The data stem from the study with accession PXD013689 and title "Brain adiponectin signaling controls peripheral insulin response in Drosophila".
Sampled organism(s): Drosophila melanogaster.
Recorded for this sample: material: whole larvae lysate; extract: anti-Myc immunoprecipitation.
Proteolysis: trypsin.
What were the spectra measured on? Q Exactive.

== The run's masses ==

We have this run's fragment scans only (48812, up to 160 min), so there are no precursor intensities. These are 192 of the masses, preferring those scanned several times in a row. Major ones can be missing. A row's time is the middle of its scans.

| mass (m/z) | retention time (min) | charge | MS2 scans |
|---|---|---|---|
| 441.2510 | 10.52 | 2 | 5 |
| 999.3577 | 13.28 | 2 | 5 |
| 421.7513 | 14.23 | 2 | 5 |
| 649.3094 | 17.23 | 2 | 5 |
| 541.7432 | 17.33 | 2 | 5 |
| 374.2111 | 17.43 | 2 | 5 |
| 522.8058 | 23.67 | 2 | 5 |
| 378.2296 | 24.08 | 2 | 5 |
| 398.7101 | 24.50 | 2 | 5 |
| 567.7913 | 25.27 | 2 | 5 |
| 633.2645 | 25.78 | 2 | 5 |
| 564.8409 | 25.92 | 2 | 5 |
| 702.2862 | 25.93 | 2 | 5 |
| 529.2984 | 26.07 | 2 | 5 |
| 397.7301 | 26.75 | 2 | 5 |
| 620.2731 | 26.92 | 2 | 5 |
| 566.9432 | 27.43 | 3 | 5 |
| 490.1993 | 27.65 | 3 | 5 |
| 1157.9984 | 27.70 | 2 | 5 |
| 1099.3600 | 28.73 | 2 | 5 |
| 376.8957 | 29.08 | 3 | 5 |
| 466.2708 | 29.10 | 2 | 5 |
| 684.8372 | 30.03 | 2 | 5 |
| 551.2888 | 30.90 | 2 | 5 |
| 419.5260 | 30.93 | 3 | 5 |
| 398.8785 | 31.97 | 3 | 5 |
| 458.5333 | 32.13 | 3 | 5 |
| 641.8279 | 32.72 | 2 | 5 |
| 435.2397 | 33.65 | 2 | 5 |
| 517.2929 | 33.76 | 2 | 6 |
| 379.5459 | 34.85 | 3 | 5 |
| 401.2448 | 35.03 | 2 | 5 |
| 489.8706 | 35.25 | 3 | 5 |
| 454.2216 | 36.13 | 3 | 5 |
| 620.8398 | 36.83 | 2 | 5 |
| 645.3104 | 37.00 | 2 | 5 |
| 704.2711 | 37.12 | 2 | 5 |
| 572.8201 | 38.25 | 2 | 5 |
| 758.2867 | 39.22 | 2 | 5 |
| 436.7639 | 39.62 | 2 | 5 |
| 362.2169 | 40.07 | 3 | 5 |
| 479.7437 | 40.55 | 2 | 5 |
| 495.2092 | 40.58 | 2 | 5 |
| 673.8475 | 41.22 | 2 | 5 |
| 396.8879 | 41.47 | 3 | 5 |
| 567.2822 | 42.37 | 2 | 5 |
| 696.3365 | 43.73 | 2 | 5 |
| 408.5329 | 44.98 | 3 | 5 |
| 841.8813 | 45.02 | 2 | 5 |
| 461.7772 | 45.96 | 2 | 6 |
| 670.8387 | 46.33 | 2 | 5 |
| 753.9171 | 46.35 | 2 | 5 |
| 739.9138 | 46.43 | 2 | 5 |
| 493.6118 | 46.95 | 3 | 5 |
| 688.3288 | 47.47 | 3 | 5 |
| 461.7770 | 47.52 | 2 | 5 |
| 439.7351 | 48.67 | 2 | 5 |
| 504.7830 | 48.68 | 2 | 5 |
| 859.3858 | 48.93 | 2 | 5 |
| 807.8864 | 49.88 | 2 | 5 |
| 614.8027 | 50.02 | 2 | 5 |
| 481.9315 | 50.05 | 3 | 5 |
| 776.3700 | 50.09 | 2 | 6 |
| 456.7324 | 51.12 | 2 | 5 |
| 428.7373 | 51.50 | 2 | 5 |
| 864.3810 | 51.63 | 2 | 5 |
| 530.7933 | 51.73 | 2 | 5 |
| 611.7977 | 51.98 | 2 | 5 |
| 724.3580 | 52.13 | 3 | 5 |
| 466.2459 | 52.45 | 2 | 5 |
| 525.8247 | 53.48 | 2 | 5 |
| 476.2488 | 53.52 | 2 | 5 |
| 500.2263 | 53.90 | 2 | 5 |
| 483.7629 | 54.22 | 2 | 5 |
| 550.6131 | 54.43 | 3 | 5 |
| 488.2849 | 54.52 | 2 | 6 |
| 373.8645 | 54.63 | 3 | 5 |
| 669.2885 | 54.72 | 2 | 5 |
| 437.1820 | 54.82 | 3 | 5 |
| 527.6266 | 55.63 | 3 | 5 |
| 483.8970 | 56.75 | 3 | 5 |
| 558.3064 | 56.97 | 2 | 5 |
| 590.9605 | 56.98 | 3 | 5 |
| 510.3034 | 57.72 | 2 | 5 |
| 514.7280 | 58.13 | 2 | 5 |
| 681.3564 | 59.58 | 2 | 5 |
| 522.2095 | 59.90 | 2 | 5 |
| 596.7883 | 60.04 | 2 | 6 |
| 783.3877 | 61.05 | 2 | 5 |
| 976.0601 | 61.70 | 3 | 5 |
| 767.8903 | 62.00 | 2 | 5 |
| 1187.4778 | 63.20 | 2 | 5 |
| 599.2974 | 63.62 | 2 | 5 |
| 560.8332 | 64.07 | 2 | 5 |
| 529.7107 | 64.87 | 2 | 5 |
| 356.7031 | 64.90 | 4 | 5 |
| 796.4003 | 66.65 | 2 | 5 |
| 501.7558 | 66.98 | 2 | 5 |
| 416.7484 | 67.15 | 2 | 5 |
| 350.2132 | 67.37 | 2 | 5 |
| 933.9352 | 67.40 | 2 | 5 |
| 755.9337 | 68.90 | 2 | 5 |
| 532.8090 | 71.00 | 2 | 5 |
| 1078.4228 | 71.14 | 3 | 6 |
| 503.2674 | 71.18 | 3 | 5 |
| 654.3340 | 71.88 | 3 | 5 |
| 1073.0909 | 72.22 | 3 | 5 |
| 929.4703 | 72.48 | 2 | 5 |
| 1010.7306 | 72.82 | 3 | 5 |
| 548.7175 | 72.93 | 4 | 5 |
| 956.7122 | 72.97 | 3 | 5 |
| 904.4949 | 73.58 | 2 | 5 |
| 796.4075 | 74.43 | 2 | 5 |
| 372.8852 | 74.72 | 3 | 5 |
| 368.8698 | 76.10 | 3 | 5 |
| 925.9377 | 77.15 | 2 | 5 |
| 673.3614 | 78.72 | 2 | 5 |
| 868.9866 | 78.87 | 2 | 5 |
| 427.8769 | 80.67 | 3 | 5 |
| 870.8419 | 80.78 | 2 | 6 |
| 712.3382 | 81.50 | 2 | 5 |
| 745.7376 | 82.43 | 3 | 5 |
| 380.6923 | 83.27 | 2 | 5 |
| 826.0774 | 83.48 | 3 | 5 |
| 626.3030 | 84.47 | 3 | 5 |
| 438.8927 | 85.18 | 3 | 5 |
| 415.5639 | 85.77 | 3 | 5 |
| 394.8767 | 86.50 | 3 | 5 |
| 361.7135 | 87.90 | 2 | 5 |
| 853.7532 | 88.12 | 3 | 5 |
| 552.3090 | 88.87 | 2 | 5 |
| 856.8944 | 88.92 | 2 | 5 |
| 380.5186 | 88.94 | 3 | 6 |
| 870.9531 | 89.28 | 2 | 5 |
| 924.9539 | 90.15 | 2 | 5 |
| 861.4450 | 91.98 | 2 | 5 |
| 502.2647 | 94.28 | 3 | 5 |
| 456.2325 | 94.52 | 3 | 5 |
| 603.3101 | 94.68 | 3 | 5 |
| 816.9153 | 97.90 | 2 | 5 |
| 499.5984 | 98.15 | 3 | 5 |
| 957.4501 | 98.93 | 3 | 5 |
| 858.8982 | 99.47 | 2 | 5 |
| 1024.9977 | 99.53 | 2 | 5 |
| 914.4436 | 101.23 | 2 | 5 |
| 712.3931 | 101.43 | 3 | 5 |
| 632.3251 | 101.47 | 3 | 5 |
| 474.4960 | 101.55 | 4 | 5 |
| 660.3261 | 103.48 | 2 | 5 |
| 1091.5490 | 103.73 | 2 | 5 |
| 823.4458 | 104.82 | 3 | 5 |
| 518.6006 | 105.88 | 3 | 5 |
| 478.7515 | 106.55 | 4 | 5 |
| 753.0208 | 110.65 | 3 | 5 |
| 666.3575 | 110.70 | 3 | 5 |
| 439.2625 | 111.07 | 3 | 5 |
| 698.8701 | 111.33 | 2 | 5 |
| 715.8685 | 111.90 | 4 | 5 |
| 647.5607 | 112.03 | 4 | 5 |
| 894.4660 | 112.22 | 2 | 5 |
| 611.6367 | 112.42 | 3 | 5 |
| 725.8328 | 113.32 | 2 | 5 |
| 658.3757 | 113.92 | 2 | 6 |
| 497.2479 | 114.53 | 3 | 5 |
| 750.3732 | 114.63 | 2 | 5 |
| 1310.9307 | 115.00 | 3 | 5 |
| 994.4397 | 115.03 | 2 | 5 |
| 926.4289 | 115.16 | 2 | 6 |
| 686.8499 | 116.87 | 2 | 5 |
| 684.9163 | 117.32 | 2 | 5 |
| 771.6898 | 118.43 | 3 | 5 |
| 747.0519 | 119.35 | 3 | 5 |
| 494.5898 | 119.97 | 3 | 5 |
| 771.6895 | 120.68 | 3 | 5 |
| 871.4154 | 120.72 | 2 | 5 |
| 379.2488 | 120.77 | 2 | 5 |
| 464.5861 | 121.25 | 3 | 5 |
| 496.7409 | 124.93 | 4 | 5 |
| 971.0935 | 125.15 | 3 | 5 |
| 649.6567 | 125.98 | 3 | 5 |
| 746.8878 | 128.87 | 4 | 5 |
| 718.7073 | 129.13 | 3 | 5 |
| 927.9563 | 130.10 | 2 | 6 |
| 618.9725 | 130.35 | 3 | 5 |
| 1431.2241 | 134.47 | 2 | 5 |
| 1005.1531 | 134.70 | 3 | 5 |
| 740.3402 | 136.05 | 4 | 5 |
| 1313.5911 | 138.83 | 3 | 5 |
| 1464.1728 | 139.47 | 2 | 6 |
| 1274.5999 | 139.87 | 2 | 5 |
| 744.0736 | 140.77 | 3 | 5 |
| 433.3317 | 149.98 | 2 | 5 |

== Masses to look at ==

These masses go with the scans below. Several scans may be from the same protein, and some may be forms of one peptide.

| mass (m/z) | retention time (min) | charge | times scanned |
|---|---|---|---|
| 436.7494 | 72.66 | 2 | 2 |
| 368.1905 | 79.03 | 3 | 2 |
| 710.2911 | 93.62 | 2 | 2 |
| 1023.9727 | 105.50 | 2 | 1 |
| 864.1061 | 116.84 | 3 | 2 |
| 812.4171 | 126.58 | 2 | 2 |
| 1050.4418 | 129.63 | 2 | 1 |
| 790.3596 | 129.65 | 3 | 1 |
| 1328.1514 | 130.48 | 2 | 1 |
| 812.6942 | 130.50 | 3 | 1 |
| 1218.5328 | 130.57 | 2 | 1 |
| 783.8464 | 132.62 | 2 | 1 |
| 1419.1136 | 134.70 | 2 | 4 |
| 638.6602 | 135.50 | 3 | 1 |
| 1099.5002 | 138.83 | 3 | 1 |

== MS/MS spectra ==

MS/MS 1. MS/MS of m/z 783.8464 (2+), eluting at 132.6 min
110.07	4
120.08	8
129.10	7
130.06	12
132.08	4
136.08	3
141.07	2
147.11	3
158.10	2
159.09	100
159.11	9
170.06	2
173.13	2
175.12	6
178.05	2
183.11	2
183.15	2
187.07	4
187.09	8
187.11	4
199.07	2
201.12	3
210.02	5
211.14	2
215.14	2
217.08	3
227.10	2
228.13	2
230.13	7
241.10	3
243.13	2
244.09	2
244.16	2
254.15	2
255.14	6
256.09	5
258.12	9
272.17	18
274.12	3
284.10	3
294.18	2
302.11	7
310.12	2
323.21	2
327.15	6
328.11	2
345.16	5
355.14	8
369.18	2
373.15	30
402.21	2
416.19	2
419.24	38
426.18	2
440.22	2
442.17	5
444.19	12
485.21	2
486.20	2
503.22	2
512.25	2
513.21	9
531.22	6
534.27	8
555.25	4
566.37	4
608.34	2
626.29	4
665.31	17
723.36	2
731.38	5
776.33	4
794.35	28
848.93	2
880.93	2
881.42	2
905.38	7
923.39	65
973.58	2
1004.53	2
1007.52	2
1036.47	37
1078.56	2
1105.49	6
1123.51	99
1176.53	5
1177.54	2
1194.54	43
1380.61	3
First choice: ADWASIEEMDFPR
Confidence in the match: 0.99
Peaks accounted for: 175.12 [y1] | 272.17 [y2] | 419.24 [y3] | 534.27 [y4] | 665.31 [y5] | 794.35 [y6] | 923.39 [y7] | 1036.47 [y8] | 1123.51 [y9] | 1194.54 [y10] | 1380.61 [y11] | 187.07 [b2] | 373.15 [b3] | 444.19 [b4] | 531.22 [b5] | 255.14 [y2-NH3] | 402.21 [y3-NH3] | 776.33 [y6-H2O] | 905.38 [y7-H2O] | 1105.49 [y9-H2O] | 1176.53 [y10-H2O] | 355.14 [b3-H2O] | 426.18 [b4-H2O] | 513.21 [b5-H2O] | 626.29 [b6-H2O] | 345.16 [a3] | 416.19 [a4] | 503.22 [a5] | 173.13 [internal-SI-CO] | 183.11 [internal-SI-H2O] | 201.12 [internal-SI] | 215.14 [internal-IE-CO] | 230.13 [internal-WA-CO] | 243.13 [internal-IE] | 258.12 [internal-WA] | 274.12 [internal-DW-CO] | 302.11 [internal-DW] | 120.08 [F immonium] | 159.09 [W immonium]

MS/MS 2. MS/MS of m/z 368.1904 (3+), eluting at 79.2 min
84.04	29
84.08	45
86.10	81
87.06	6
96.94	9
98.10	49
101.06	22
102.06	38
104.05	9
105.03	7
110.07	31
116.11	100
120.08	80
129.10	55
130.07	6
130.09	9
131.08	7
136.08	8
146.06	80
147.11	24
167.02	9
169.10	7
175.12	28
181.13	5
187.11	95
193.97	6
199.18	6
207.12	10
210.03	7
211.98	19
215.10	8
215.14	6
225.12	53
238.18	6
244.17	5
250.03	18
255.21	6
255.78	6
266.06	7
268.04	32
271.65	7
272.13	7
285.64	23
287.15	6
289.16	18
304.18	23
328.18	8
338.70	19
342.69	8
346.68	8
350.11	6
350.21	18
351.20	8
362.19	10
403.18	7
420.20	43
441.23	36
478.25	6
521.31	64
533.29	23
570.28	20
First choice: FRHELMNR
Confidence in the match: 0.99
Peaks accounted for: 175.12 [y1] | 289.16 [y2] | 420.20 [y3] | 533.29 [y4] | 478.25 [y7²⁺] | 304.18 [b2] | 441.23 [b3] | 570.28 [b4] | 285.64 [b4²⁺] | 272.13 [y2-NH3] | 403.18 [y3-NH3] | 287.15 [b2-NH3] | 362.19 [parent-H2O³⁺] | 84.04 [E-H2O immonium] | 86.10 [L/I immonium] | 87.06 [N immonium] | 102.06 [E immonium] | 104.05 [M immonium] | 110.07 [H immonium] | 120.08 [F immonium]

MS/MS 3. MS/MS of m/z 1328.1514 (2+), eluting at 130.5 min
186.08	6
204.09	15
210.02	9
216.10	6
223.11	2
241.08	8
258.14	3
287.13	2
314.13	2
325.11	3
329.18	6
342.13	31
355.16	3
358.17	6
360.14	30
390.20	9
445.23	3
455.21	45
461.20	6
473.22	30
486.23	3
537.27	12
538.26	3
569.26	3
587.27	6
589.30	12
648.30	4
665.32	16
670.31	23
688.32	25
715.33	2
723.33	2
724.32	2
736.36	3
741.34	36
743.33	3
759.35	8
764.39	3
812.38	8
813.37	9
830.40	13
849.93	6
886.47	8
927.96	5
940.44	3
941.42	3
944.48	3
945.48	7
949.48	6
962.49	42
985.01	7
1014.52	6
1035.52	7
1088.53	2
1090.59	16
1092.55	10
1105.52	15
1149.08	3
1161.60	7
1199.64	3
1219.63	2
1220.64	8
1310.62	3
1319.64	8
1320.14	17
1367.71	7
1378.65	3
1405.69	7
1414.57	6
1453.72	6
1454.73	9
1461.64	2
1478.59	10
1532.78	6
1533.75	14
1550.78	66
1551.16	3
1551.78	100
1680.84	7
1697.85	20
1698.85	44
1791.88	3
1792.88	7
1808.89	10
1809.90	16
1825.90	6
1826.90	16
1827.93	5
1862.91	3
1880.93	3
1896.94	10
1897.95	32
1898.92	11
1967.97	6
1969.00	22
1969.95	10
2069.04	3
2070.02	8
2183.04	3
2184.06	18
First choice: [Acetyl]-SETINTAAQFPSFEKPTVQFNEK
Confidence in the match: 0.99
Peaks accounted for: 390.20 [y3] | 537.27 [y4] | 665.32 [y5] | 764.39 [y6] | 962.49 [y8] | 1090.59 [y9] | 1219.63 [y10] | 1453.72 [y12] | 1550.78 [y13] | 1697.85 [y14] | 1825.90 [y15] | 1896.94 [y16] | 1967.97 [y17] | 2069.04 [y18] | 2183.04 [y19] | 360.14 [b3] | 473.22 [b4] | 587.27 [b5] | 688.32 [b6] | 759.35 [b7] | 830.40 [b8] | 1105.52 [b10] | 258.14 [y2-H2O] | 648.30 [y5-NH3] | 944.48 [y8-H2O] | 945.48 [y8-NH3] | 1532.78 [y13-H2O] | 1533.75 [y13-NH3] | 1680.84 [y14-NH3] | 1808.89 [y15-NH3] | 241.08 [b2-H2O] | 342.13 [b3-H2O] | 455.21 [b4-H2O] | 569.26 [b5-H2O] | 670.31 [b6-H2O] | 741.34 [b7-H2O] | 812.38 [b8-H2O] | 813.37 [b8-NH3] | 940.44 [b9-H2O] | 941.42 [b9-NH3] | 445.23 [a4] | 1319.64 [parent-NH3²⁺] | 216.10 [internal-NT] | 287.13 [internal-NTA] | 329.18 [internal-TIN] | 358.17 [internal-NTAA] | 461.20 [internal-PSFE] | 589.30 [internal-PSFEK] | 1320.14 [parent-NH3²⁺ M+1] | 1454.73 [y12 M+1] | 1551.78 [y13 M+1] | 1809.90 [y15-NH3 M+1]

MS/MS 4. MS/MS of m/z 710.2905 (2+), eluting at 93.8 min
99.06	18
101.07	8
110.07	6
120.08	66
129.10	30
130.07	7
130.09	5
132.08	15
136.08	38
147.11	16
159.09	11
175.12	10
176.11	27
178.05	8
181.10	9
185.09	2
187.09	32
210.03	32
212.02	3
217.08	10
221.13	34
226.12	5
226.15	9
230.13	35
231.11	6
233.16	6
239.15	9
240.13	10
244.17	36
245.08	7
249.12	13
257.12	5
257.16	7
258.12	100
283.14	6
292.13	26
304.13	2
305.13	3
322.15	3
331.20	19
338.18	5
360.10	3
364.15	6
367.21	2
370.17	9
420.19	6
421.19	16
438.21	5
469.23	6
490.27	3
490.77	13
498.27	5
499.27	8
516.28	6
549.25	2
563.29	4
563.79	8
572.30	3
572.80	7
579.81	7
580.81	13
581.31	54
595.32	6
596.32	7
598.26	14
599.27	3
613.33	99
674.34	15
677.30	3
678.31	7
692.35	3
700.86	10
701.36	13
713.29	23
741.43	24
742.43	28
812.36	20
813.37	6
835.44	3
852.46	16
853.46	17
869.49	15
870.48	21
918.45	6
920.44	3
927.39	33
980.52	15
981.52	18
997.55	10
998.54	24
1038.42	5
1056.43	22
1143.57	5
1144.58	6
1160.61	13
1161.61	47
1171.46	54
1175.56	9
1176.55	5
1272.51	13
First choice: FTDEDVDEMYR
Confidence in the match: 0.99
Peaks accounted for: 175.12 [y1] | 338.18 [y2] | 469.23 [y3] | 598.26 [y4] | 713.29 [y5] | 812.36 [y6] | 927.39 [y7] | 1056.43 [y8] | 1171.46 [y9] | 1272.51 [y10] | 249.12 [b2] | 364.15 [b3] | 1038.42 [y8-H2O] | 231.11 [b2-H2O] | 221.13 [a2] | 360.10 [internal-DED] | 120.08 [F immonium] | 136.08 [Y immonium]

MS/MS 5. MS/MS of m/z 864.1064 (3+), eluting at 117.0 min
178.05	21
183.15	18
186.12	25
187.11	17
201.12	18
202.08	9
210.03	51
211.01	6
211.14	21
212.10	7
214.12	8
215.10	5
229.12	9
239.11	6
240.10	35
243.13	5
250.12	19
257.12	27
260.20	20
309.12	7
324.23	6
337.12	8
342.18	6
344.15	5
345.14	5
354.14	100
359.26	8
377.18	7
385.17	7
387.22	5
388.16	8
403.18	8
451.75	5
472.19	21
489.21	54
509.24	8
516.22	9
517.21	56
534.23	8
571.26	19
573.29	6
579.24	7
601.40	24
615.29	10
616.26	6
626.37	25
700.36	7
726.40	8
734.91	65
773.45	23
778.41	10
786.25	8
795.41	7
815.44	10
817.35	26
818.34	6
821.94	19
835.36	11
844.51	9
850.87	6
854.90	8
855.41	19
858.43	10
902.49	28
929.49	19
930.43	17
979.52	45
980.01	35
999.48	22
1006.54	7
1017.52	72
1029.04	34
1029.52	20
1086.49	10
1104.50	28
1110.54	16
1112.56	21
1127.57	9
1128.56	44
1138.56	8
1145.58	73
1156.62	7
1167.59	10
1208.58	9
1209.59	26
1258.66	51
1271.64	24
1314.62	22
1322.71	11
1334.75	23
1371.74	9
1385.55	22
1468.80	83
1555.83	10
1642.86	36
First choice: QQNYVSDISSPLIQDEGDNKVLK
Confidence in the match: 0.99
Peaks accounted for: 260.20 [y2] | 359.26 [y3] | 601.40 [y5] | 773.45 [y7] | 902.49 [y8] | 451.75 [y8²⁺] | 1017.52 [y9] | 1145.58 [y10] | 573.29 [y10²⁺] | 1258.66 [y11] | 1371.74 [y12] | 1468.80 [y13] | 734.91 [y13²⁺] | 1555.83 [y14] | 778.41 [y14²⁺] | 1642.86 [y15] | 821.94 [y15²⁺] | 1029.04 [y19²⁺] | 1167.59 [y21²⁺] | 257.12 [b2] | 534.23 [b4] | 835.36 [b7] | 1127.57 [y10-H2O] | 1128.56 [y10-NH3] | 726.40 [y13-NH3²⁺] | 239.11 [b2-H2O] | 240.10 [b2-NH3] | 354.14 [b3-NH3] | 516.22 [b4-H2O] | 517.21 [b4-NH3] | 615.29 [b5-H2O] | 616.26 [b5-NH3] | 817.35 [b7-H2O] | 930.43 [b8-H2O] | 1104.50 [b10-H2O] | 1314.62 [b12-H2O] | 858.43 [parent-NH3³⁺] | 183.15 [internal-PL-CO] | 187.11 [internal-VS] | 201.12 [internal-IS] | 211.14 [internal-PL] | 229.12 [internal-DI] | 324.23 [internal-PLI] | 377.18 [internal-NYV] | 403.18 [internal-SDIS]
Likely co-fragmented peptide: DVEINDLNAQVNDLR (2+), giving 215.10 [b2] | 344.15 [b3] | 815.44 [y7] | 929.49 [y8] | 1271.64 [y11]

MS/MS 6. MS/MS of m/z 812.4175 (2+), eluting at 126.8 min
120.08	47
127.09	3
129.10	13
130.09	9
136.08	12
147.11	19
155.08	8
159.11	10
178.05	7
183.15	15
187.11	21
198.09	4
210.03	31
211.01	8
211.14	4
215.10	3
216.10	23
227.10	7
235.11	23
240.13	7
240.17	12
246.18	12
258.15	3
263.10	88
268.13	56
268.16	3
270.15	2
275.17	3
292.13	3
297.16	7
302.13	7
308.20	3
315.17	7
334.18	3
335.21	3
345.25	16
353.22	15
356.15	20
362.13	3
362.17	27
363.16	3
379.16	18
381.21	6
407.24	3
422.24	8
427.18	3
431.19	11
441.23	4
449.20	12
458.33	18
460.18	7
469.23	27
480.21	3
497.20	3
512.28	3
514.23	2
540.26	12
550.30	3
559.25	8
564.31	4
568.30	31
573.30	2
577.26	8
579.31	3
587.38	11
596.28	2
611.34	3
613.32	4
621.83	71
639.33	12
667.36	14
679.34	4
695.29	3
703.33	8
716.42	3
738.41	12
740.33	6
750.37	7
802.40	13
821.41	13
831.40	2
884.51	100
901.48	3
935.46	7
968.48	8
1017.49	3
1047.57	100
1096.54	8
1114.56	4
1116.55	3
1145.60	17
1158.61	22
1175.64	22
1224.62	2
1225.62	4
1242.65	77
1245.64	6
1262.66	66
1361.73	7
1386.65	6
First choice: FDVSQYAPEEIVVK
Confidence in the match: 0.99
Peaks accounted for: 147.11 [y1] | 246.18 [y2] | 345.25 [y3] | 458.33 [y4] | 587.38 [y5] | 716.42 [y6] | 407.24 [y7²⁺] | 884.51 [y8] | 1047.57 [y9] | 1175.64 [y10] | 1262.66 [y11] | 1361.73 [y12] | 263.10 [b2] | 362.17 [b3] | 449.20 [b4] | 577.26 [b5] | 740.33 [b6] | 129.10 [y1-H2O] | 130.09 [y1-NH3] | 1158.61 [y10-NH3] | 579.31 [y10-H2O²⁺] | 1245.64 [y11-NH3] | 431.19 [b4-H2O] | 559.25 [b5-H2O] | 235.11 [a2] | 334.18 [a3] | 159.11 [internal-VS-CO] | 187.11 [internal-VS] | 198.09 [internal-SQ-H2O] | 215.10 [internal-DV] | 216.10 [internal-SQ] | 227.10 [internal-PE] | 292.13 [internal-QY] | 297.16 [internal-VSQ-H2O] | 302.13 [internal-DVS] | 315.17 [internal-VSQ] | 356.15 [internal-PEE] | 363.16 [internal-QYA] | 379.16 [internal-SQY] | 427.18 [internal-APEE] | 469.23 [internal-PEEI] | 568.30 [internal-PEEIV] | 667.36 [internal-PEEIVV] | 120.08 [F immonium] | 136.08 [Y immonium]

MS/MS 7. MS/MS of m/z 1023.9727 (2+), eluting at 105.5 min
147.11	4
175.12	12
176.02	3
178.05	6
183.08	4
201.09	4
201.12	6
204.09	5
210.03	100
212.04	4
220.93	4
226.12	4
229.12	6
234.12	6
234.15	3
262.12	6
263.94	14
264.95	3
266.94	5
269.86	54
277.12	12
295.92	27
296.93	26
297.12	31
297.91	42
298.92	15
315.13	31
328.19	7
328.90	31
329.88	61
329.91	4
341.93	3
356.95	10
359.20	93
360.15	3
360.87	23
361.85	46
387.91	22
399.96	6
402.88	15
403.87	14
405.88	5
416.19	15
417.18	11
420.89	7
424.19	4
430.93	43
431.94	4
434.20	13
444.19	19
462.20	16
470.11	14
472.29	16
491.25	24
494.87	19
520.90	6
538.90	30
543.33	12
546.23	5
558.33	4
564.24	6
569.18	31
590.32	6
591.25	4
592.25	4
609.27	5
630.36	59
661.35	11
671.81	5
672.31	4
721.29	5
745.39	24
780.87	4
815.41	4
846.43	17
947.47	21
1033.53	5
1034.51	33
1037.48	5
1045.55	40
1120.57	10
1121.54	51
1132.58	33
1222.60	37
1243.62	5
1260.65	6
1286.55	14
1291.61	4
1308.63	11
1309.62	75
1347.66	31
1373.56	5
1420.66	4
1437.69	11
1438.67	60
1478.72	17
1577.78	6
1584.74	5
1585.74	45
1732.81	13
First choice: EANFFESTSSTTN[Deamidated]SALPSR
Confidence in the match: 0.90
Peaks accounted for: 175.12 [y1] | 359.20 [y3] | 472.29 [y4] | 543.33 [y5] | 630.36 [y6] | 745.39 [y7] | 846.43 [y8] | 947.47 [y9] | 1034.51 [y10] | 1121.54 [y11] | 1222.60 [y12] | 1309.62 [y13] | 1438.67 [y14] | 1585.74 [y15] | 1732.81 [y16] | 201.09 [b2] | 315.13 [b3] | 462.20 [b4] | 609.27 [b5] | 1291.61 [y13-H2O] | 1420.66 [y14-H2O] | 183.08 [b2-H2O] | 297.12 [b3-H2O] | 444.19 [b4-H2O] | 591.25 [b5-H2O] | 721.29 [b6-NH3] | 434.20 [a4] | 424.19 [internal-FFE]

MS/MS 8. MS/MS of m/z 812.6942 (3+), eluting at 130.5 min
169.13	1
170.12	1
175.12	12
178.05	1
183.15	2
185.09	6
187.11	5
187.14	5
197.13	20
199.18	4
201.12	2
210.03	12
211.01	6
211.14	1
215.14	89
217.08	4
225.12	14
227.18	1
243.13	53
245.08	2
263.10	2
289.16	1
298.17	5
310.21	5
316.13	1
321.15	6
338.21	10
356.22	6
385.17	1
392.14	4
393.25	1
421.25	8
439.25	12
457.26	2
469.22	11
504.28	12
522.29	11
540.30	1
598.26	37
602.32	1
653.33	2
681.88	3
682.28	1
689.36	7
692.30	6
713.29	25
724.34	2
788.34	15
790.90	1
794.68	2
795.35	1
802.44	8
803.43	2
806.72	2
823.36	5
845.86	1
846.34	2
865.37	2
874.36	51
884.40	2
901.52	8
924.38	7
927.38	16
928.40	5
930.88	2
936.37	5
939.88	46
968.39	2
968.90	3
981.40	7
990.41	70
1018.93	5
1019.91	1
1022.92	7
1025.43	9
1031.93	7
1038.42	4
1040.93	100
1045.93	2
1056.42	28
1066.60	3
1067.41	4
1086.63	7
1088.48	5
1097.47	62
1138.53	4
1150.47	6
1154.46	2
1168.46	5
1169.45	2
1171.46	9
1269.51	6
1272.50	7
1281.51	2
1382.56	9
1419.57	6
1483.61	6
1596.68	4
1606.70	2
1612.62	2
Against scan 4, this peptide measures about 1016.49 Da heavier. The peaks in common include that scan's y1, y3, y4, y5, y7, y8, y9 and y10.
First choice: ELLTTMGDRFTDEDVDEMYR
Confidence in the match: 0.99
Peaks accounted for: 175.12 [y1] | 469.22 [y3] | 598.26 [y4] | 713.29 [y5] | 927.38 [y7] | 1056.42 [y8] | 1171.46 [y9] | 1272.50 [y10] | 1419.57 [y11] | 788.34 [y12²⁺] | 845.86 [y13²⁺] | 874.36 [y14²⁺] | 939.88 [y15²⁺] | 990.41 [y16²⁺] | 1040.93 [y17²⁺] | 1097.47 [y18²⁺] | 243.13 [b2] | 356.22 [b3] | 457.26 [b4] | 321.15 [y2-NH3] | 1038.42 [y8-H2O] | 930.88 [y15-H2O²⁺] | 981.40 [y16-H2O²⁺] | 1031.93 [y17-H2O²⁺] | 1088.48 [y18-H2O²⁺] | 225.12 [b2-H2O] | 338.21 [b3-H2O] | 439.25 [b4-H2O] | 540.30 [b5-H2O] | 1606.70 [b14-H2O] | 215.14 [a2] | 199.18 [internal-LL-CO] | 217.08 [internal-TD] | 227.18 [internal-LL] | 245.08 [internal-DE]

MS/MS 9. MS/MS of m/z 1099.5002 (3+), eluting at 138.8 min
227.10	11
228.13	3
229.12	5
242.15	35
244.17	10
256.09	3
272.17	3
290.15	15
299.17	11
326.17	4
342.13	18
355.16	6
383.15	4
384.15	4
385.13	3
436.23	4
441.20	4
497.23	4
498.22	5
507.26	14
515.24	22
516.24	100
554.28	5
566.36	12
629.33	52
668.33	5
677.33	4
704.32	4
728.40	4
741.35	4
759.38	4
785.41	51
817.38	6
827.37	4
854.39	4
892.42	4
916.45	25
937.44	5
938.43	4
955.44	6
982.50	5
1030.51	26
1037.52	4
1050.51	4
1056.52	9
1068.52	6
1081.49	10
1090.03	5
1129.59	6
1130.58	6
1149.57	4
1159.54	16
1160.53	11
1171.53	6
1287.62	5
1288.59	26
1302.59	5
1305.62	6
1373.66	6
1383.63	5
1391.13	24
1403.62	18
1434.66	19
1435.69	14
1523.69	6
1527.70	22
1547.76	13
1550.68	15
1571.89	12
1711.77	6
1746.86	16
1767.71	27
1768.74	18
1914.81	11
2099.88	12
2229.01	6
First choice: LQGTDPEDVIKNAFGC[Carbamidomethyl]FDEENMGVLPEDR selected as M+1
Confidence in the match: 0.98
Peaks accounted for: 290.15 [y2] | 516.24 [y4] | 629.33 [y5] | 728.40 [y6] | 785.41 [y7] | 916.45 [y8] | 1030.51 [y9] | 1159.54 [y10] | 1288.59 [y11] | 1403.62 [y12] | 1550.68 [y13] | 1767.71 [y15] | 1914.81 [y16] | 2099.88 [y18] | 1391.13 [y24²⁺] | 1527.70 [y27²⁺] | 242.15 [b2] | 299.17 [b3] | 515.24 [b5] | 741.35 [b7] | 955.44 [b9] | 1068.52 [b10] | 497.23 [b5-H2O] | 498.22 [b5-NH3] | 937.44 [b9-H2O] | 1050.51 [b10-H2O] | 938.43 [b17-NH3²⁺] | 227.10 [internal-PE] | 342.13 [internal-DPE] | 441.20 [internal-PEDV] | 554.28 [internal-PEDVI]

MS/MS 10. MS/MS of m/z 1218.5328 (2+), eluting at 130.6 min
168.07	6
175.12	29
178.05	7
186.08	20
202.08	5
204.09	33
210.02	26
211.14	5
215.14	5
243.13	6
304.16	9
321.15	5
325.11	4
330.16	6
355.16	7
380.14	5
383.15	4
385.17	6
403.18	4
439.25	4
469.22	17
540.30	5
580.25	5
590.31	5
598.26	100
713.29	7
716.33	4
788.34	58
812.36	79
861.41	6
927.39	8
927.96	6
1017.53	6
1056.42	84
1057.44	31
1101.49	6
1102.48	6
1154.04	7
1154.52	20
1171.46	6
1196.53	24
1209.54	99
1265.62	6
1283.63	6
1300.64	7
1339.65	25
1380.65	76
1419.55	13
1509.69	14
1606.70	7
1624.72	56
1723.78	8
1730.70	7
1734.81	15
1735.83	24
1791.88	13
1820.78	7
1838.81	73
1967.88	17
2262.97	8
The same neutral mass as scan 8, in a different charge state and at about the same time. The peaks in common include that scan's y3, y4, y5, y7, y8, y9, y11 and y12²⁺.
First choice: ELLTTMGDRFTDEDVDEMYR
Confidence in the match: 0.99
Peaks accounted for: 175.12 [y1] | 469.22 [y3] | 598.26 [y4] | 713.29 [y5] | 812.36 [y6] | 927.39 [y7] | 1056.42 [y8] | 1171.46 [y9] | 1419.55 [y11] | 788.34 [y12²⁺] | 243.13 [b2] | 861.41 [b8] | 1265.62 [b11] | 1380.65 [b12] | 1509.69 [b13] | 1624.72 [b14] | 1723.78 [b15] | 1838.81 [b16] | 1967.88 [b17] | 321.15 [y2-NH3] | 580.25 [y4-H2O] | 1730.70 [y14-NH3] | 439.25 [b4-H2O] | 540.30 [b5-H2O] | 1606.70 [b14-H2O] | 1820.78 [b16-H2O] | 215.14 [a2] | 1209.54 [parent-H2O²⁺]

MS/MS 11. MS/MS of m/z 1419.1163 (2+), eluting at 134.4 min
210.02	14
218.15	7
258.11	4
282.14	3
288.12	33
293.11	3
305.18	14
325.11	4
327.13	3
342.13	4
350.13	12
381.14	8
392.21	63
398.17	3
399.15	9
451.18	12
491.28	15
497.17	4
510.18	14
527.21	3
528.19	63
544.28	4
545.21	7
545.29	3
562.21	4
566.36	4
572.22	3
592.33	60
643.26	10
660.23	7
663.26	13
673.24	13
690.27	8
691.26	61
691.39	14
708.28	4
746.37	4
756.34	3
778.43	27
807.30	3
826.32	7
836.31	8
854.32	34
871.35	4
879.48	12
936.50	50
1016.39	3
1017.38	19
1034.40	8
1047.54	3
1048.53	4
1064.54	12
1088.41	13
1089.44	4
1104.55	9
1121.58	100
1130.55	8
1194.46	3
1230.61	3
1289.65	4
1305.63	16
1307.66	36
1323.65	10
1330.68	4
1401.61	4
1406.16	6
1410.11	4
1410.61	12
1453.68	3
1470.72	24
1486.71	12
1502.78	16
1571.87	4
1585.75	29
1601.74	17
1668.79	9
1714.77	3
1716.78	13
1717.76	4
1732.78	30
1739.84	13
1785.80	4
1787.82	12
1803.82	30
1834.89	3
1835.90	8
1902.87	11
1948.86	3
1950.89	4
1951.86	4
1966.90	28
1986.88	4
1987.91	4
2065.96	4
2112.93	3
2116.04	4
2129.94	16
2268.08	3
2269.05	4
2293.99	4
First choice: none found

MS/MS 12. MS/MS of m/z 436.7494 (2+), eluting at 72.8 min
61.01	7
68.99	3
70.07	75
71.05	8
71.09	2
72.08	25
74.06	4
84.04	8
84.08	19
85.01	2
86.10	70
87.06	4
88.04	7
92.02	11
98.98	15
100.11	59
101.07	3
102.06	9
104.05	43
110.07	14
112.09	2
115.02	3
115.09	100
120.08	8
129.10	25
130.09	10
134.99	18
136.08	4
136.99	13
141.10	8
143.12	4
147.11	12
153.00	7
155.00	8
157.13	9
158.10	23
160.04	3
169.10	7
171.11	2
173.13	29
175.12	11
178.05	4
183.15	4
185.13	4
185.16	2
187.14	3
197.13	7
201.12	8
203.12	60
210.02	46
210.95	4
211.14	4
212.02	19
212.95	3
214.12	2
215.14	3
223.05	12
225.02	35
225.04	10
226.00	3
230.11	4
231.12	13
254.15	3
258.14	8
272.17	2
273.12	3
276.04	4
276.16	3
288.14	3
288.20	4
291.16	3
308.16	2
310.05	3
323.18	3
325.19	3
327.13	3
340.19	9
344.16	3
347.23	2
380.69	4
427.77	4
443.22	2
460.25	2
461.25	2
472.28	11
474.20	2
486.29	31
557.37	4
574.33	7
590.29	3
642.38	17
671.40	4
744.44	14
First choice: MVGVPLEK
Confidence in the match: 0.95
Peaks accounted for: 147.11 [y1] | 276.16 [y2] | 486.29 [y4] | 642.38 [y6] | 231.12 [b2] | 288.14 [b3] | 129.10 [y1-H2O] | 130.09 [y1-NH3] | 258.14 [y2-H2O] | 203.12 [a2] | 254.15 [internal-GVP] | 340.19 [internal-PLE] | 70.07 [P immonium] | 72.08 [V immonium] | 84.04 [E-H2O immonium] | 84.08 [K-NH3 immonium] | 86.10 [L/I immonium] | 102.06 [E immonium] | 104.05 [M immonium]

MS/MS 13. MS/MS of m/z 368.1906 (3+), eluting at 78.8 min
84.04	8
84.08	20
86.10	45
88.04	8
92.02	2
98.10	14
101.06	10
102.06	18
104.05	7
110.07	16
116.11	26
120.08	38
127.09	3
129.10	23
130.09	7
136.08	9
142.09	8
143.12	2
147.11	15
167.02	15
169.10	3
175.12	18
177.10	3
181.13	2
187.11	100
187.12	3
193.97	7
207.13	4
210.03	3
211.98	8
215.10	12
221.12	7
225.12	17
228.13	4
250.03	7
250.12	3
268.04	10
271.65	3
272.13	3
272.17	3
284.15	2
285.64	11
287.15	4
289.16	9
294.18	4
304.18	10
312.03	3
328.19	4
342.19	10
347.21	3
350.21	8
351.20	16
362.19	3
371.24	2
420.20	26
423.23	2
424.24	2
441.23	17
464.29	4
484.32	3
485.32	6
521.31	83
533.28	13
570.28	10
The same precursor as scan 2 and at about the same time. Recurring here: scan 2's b2, b3, b4, b4²⁺, y1, y2, y3 and y4.
First choice: FRHELMNR
Confidence in the match: 0.99
Peaks accounted for: 175.12 [y1] | 289.16 [y2] | 420.20 [y3] | 533.28 [y4] | 304.18 [b2] | 441.23 [b3] | 221.12 [b3²⁺] | 570.28 [b4] | 285.64 [b4²⁺] | 342.19 [b5²⁺] | 272.13 [y2-NH3] | 287.15 [b2-NH3] | 362.19 [parent-H2O³⁺] | 84.04 [E-H2O immonium] | 86.10 [L/I immonium] | 102.06 [E immonium] | 104.05 [M immonium] | 110.07 [H immonium] | 120.08 [F immonium]

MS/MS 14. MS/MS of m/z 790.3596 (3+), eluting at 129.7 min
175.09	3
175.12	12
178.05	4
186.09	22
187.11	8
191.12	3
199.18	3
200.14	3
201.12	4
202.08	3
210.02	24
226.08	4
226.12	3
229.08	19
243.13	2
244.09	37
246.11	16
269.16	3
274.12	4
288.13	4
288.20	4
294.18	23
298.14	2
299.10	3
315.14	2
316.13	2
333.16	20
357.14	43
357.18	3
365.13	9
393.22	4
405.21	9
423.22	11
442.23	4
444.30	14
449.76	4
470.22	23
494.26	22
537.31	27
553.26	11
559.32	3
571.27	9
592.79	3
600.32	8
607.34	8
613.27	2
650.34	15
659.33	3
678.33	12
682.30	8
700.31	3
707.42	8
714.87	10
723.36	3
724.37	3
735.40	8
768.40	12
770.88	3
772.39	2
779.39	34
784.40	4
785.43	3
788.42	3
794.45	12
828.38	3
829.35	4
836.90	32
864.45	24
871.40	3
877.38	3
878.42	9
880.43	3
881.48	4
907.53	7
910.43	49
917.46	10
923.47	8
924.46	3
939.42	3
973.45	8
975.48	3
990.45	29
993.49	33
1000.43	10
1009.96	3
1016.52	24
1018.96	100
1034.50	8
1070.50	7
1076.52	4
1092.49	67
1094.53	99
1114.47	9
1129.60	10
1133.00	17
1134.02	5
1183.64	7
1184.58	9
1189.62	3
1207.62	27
First choice: NAFGC[Carbamidomethyl]FDEENMGVLPEDRLR
Confidence in the match: 0.99
Peaks accounted for: 175.12 [y1] | 288.20 [y2] | 444.30 [y3] | 559.32 [y4] | 785.43 [y6] | 393.22 [y6²⁺] | 449.76 [y7²⁺] | 650.34 [y11²⁺] | 714.87 [y12²⁺] | 779.39 [y13²⁺] | 836.90 [y14²⁺] | 910.43 [y15²⁺] | 990.45 [y16²⁺] | 1018.96 [y17²⁺] | 1092.49 [y18²⁺] | 186.09 [b2] | 333.16 [b3] | 768.40 [y6-NH3] | 881.48 [y7-NH3] | 828.38 [y14-NH3²⁺] | 1009.96 [y17-H2O²⁺] | 315.14 [b3-H2O] | 316.13 [b3-NH3] | 365.13 [internal-FGC[Carbamidomethyl]]
Likely co-fragmented peptide: AEERAEQGENKIVELEEELR (3+), giving 788.42 [y6] | 1000.43 [b9] | 1016.52 [y8] | 1114.47 [b10] | 1129.60 [y9]

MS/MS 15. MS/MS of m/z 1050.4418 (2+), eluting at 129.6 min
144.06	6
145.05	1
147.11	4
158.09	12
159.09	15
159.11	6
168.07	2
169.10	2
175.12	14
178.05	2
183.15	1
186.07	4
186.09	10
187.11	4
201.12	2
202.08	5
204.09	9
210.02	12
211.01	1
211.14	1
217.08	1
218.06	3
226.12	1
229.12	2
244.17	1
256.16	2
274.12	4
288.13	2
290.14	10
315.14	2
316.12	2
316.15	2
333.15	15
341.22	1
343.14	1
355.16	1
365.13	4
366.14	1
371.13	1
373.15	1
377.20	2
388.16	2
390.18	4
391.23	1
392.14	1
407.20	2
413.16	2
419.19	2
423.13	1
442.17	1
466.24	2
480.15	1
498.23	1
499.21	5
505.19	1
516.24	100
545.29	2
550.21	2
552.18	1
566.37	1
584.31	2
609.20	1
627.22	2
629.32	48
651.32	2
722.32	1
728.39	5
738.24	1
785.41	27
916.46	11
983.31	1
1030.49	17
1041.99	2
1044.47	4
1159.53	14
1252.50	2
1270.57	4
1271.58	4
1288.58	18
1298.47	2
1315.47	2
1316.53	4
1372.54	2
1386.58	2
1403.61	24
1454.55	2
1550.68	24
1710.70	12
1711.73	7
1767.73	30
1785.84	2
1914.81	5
Compared with scan 14, the neutral mass is about 269.19 Da lighter. The peaks in common include scan 14's b2, b3 and y1. Moved by the same mass: that scan's y6 to 516.24 (y4 here).
First choice: NAFGC[Carbamidomethyl]FDEENMGVLPEDR
Confidence in the match: 0.99
Peaks accounted for: 175.12 [y1] | 290.14 [y2] | 419.19 [y3] | 516.24 [y4] | 629.32 [y5] | 728.39 [y6] | 785.41 [y7] | 916.46 [y8] | 1030.49 [y9] | 1159.53 [y10] | 1288.58 [y11] | 1403.61 [y12] | 1550.68 [y13] | 1710.70 [y14] | 1767.73 [y15] | 1914.81 [y16] | 186.09 [b2] | 333.15 [b3] | 390.18 [b4] | 550.21 [b5] | 1315.47 [b11] | 498.23 [y4-H2O] | 499.21 [y4-NH3] | 1270.57 [y11-H2O] | 1386.58 [y12-NH3] | 315.14 [b3-H2O] | 373.15 [b4-NH3] | 1454.55 [b13-NH3] | 158.09 [a2] | 183.15 [internal-LP-CO] | 211.14 [internal-LP] | 218.06 [internal-GC[Carbamidomethyl]] | 365.13 [internal-FGC[Carbamidomethyl]] | 392.14 [internal-FDE] | 423.13 [internal-C[Carbamidomethyl]FD] | 480.15 [internal-GC[Carbamidomethyl]FD] | 552.18 [internal-C[Carbamidomethyl]FDE] | 1271.58 [y11-H2O M+1]

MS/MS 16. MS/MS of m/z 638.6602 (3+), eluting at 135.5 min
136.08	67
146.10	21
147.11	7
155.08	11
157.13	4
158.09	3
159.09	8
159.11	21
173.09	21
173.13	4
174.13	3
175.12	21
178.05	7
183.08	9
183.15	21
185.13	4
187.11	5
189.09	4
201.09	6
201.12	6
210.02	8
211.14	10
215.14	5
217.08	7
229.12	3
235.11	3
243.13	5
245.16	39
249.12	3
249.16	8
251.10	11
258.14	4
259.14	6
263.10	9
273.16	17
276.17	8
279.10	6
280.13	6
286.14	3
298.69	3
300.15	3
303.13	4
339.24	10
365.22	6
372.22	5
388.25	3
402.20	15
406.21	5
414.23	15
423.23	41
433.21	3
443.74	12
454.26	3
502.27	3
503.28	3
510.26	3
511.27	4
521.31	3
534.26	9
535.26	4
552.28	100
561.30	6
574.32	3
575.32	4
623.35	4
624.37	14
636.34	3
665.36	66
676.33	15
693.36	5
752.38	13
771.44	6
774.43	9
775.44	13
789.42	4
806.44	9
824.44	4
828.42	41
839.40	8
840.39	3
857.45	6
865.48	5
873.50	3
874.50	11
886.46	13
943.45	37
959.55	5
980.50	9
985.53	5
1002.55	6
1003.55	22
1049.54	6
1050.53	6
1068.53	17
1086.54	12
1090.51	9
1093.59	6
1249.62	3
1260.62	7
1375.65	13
First choice: EAPIKN[Deamidated]GLFDYLEFTR
Confidence in the match: 0.99
Peaks accounted for: 175.12 [y1] | 276.17 [y2] | 423.23 [y3] | 552.28 [y4] | 665.36 [y5] | 828.42 [y6] | 943.45 [y7] | 1090.51 [y8] | 1260.62 [y10] | 1375.65 [y11] | 857.45 [y14²⁺] | 201.09 [b2] | 824.44 [b8] | 1086.54 [b10] | 158.09 [y1-NH3] | 259.14 [y2-NH3] | 406.21 [y3-NH3] | 534.26 [y4-H2O] | 183.08 [b2-H2O] | 280.13 [b3-H2O] | 521.31 [b5-H2O] | 636.34 [b6-H2O] | 693.36 [b7-H2O] | 806.44 [b8-H2O] | 1068.53 [b10-H2O] | 173.09 [a2] | 183.15 [internal-PI-CO] | 211.14 [internal-PI] | 215.14 [internal-LE-CO] | 235.11 [internal-FD-CO] | 243.13 [internal-LE] | 249.12 [internal-FT] | 251.10 [internal-DY-CO] | 263.10 [internal-FD] | 279.10 [internal-DY] | 286.14 [internal-N[Deamidated]GL] | 339.24 [internal-PIK] | 414.23 [internal-IKN[Deamidated]G] | 433.21 [internal-N[Deamidated]GLF] | 454.26 [internal-PIKN[Deamidated]] | 624.37 [internal-PIKN[Deamidated]GL] | 136.08 [Y immonium]

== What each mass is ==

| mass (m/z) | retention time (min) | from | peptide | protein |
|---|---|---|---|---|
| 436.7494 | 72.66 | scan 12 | MVGVPLEK | prtp |
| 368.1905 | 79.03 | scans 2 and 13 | FRHELMNR | dHspB8 |
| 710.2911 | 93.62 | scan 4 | FTDEDVDEMYR | sqh |
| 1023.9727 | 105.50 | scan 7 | EANFFESTSSTTN[Deamidated]SALPSR | dHspB8 |
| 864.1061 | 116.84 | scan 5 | QQNYVSDISSPLIQDEGDNKVLK | dHspB8 |
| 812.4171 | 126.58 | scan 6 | FDVSQYAPEEIVVK | dHspB8 |
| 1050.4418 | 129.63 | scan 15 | NAFGC[Carbamidomethyl]FDEENMGVLPEDR | sqh |
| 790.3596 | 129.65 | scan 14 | NAFGC[Carbamidomethyl]FDEENMGVLPEDRLR | sqh |
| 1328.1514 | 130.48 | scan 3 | [Acetyl]-SETINTAAQFPSFEKPTVQFNEK | eIF3d1 |
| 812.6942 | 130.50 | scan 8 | ELLTTMGDRFTDEDVDEMYR | sqh |
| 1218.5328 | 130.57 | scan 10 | ELLTTMGDRFTDEDVDEMYR | sqh |
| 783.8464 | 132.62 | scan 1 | ADWASIEEMDFPR | eIF3d1 |
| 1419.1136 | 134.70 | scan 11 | no label | - |
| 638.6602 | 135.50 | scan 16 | EAPIKN[Deamidated]GLFDYLEFTR | sqh |
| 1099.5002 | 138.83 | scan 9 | LQGTDPEDVIKNAFGC[Carbamidomethyl]FDEENMGVLPEDR selected as M+1 | sqh |

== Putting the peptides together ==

- Scans 1 and 3: 2 peptides of Eukaryotic translation initiation factor 3 subunit D-1 (eIF3d1, Q9VCK0). These scans cover residues 2-24 and 172-184 of its 560 residues.
- Scans 2, 5, 6, 7 and 13: 4 peptides of LD37169p (dHspB8, Q9VWG1). These scans cover residues 44-70, 74-96 and 99-112 of its 183 residues.
- Scans 4, 8, 9, 10, 14, 15 and 16: 6 peptides of Myosin regulatory light chain sqh (sqh, P40423). These scans cover residues 96-162 of its 174 residues.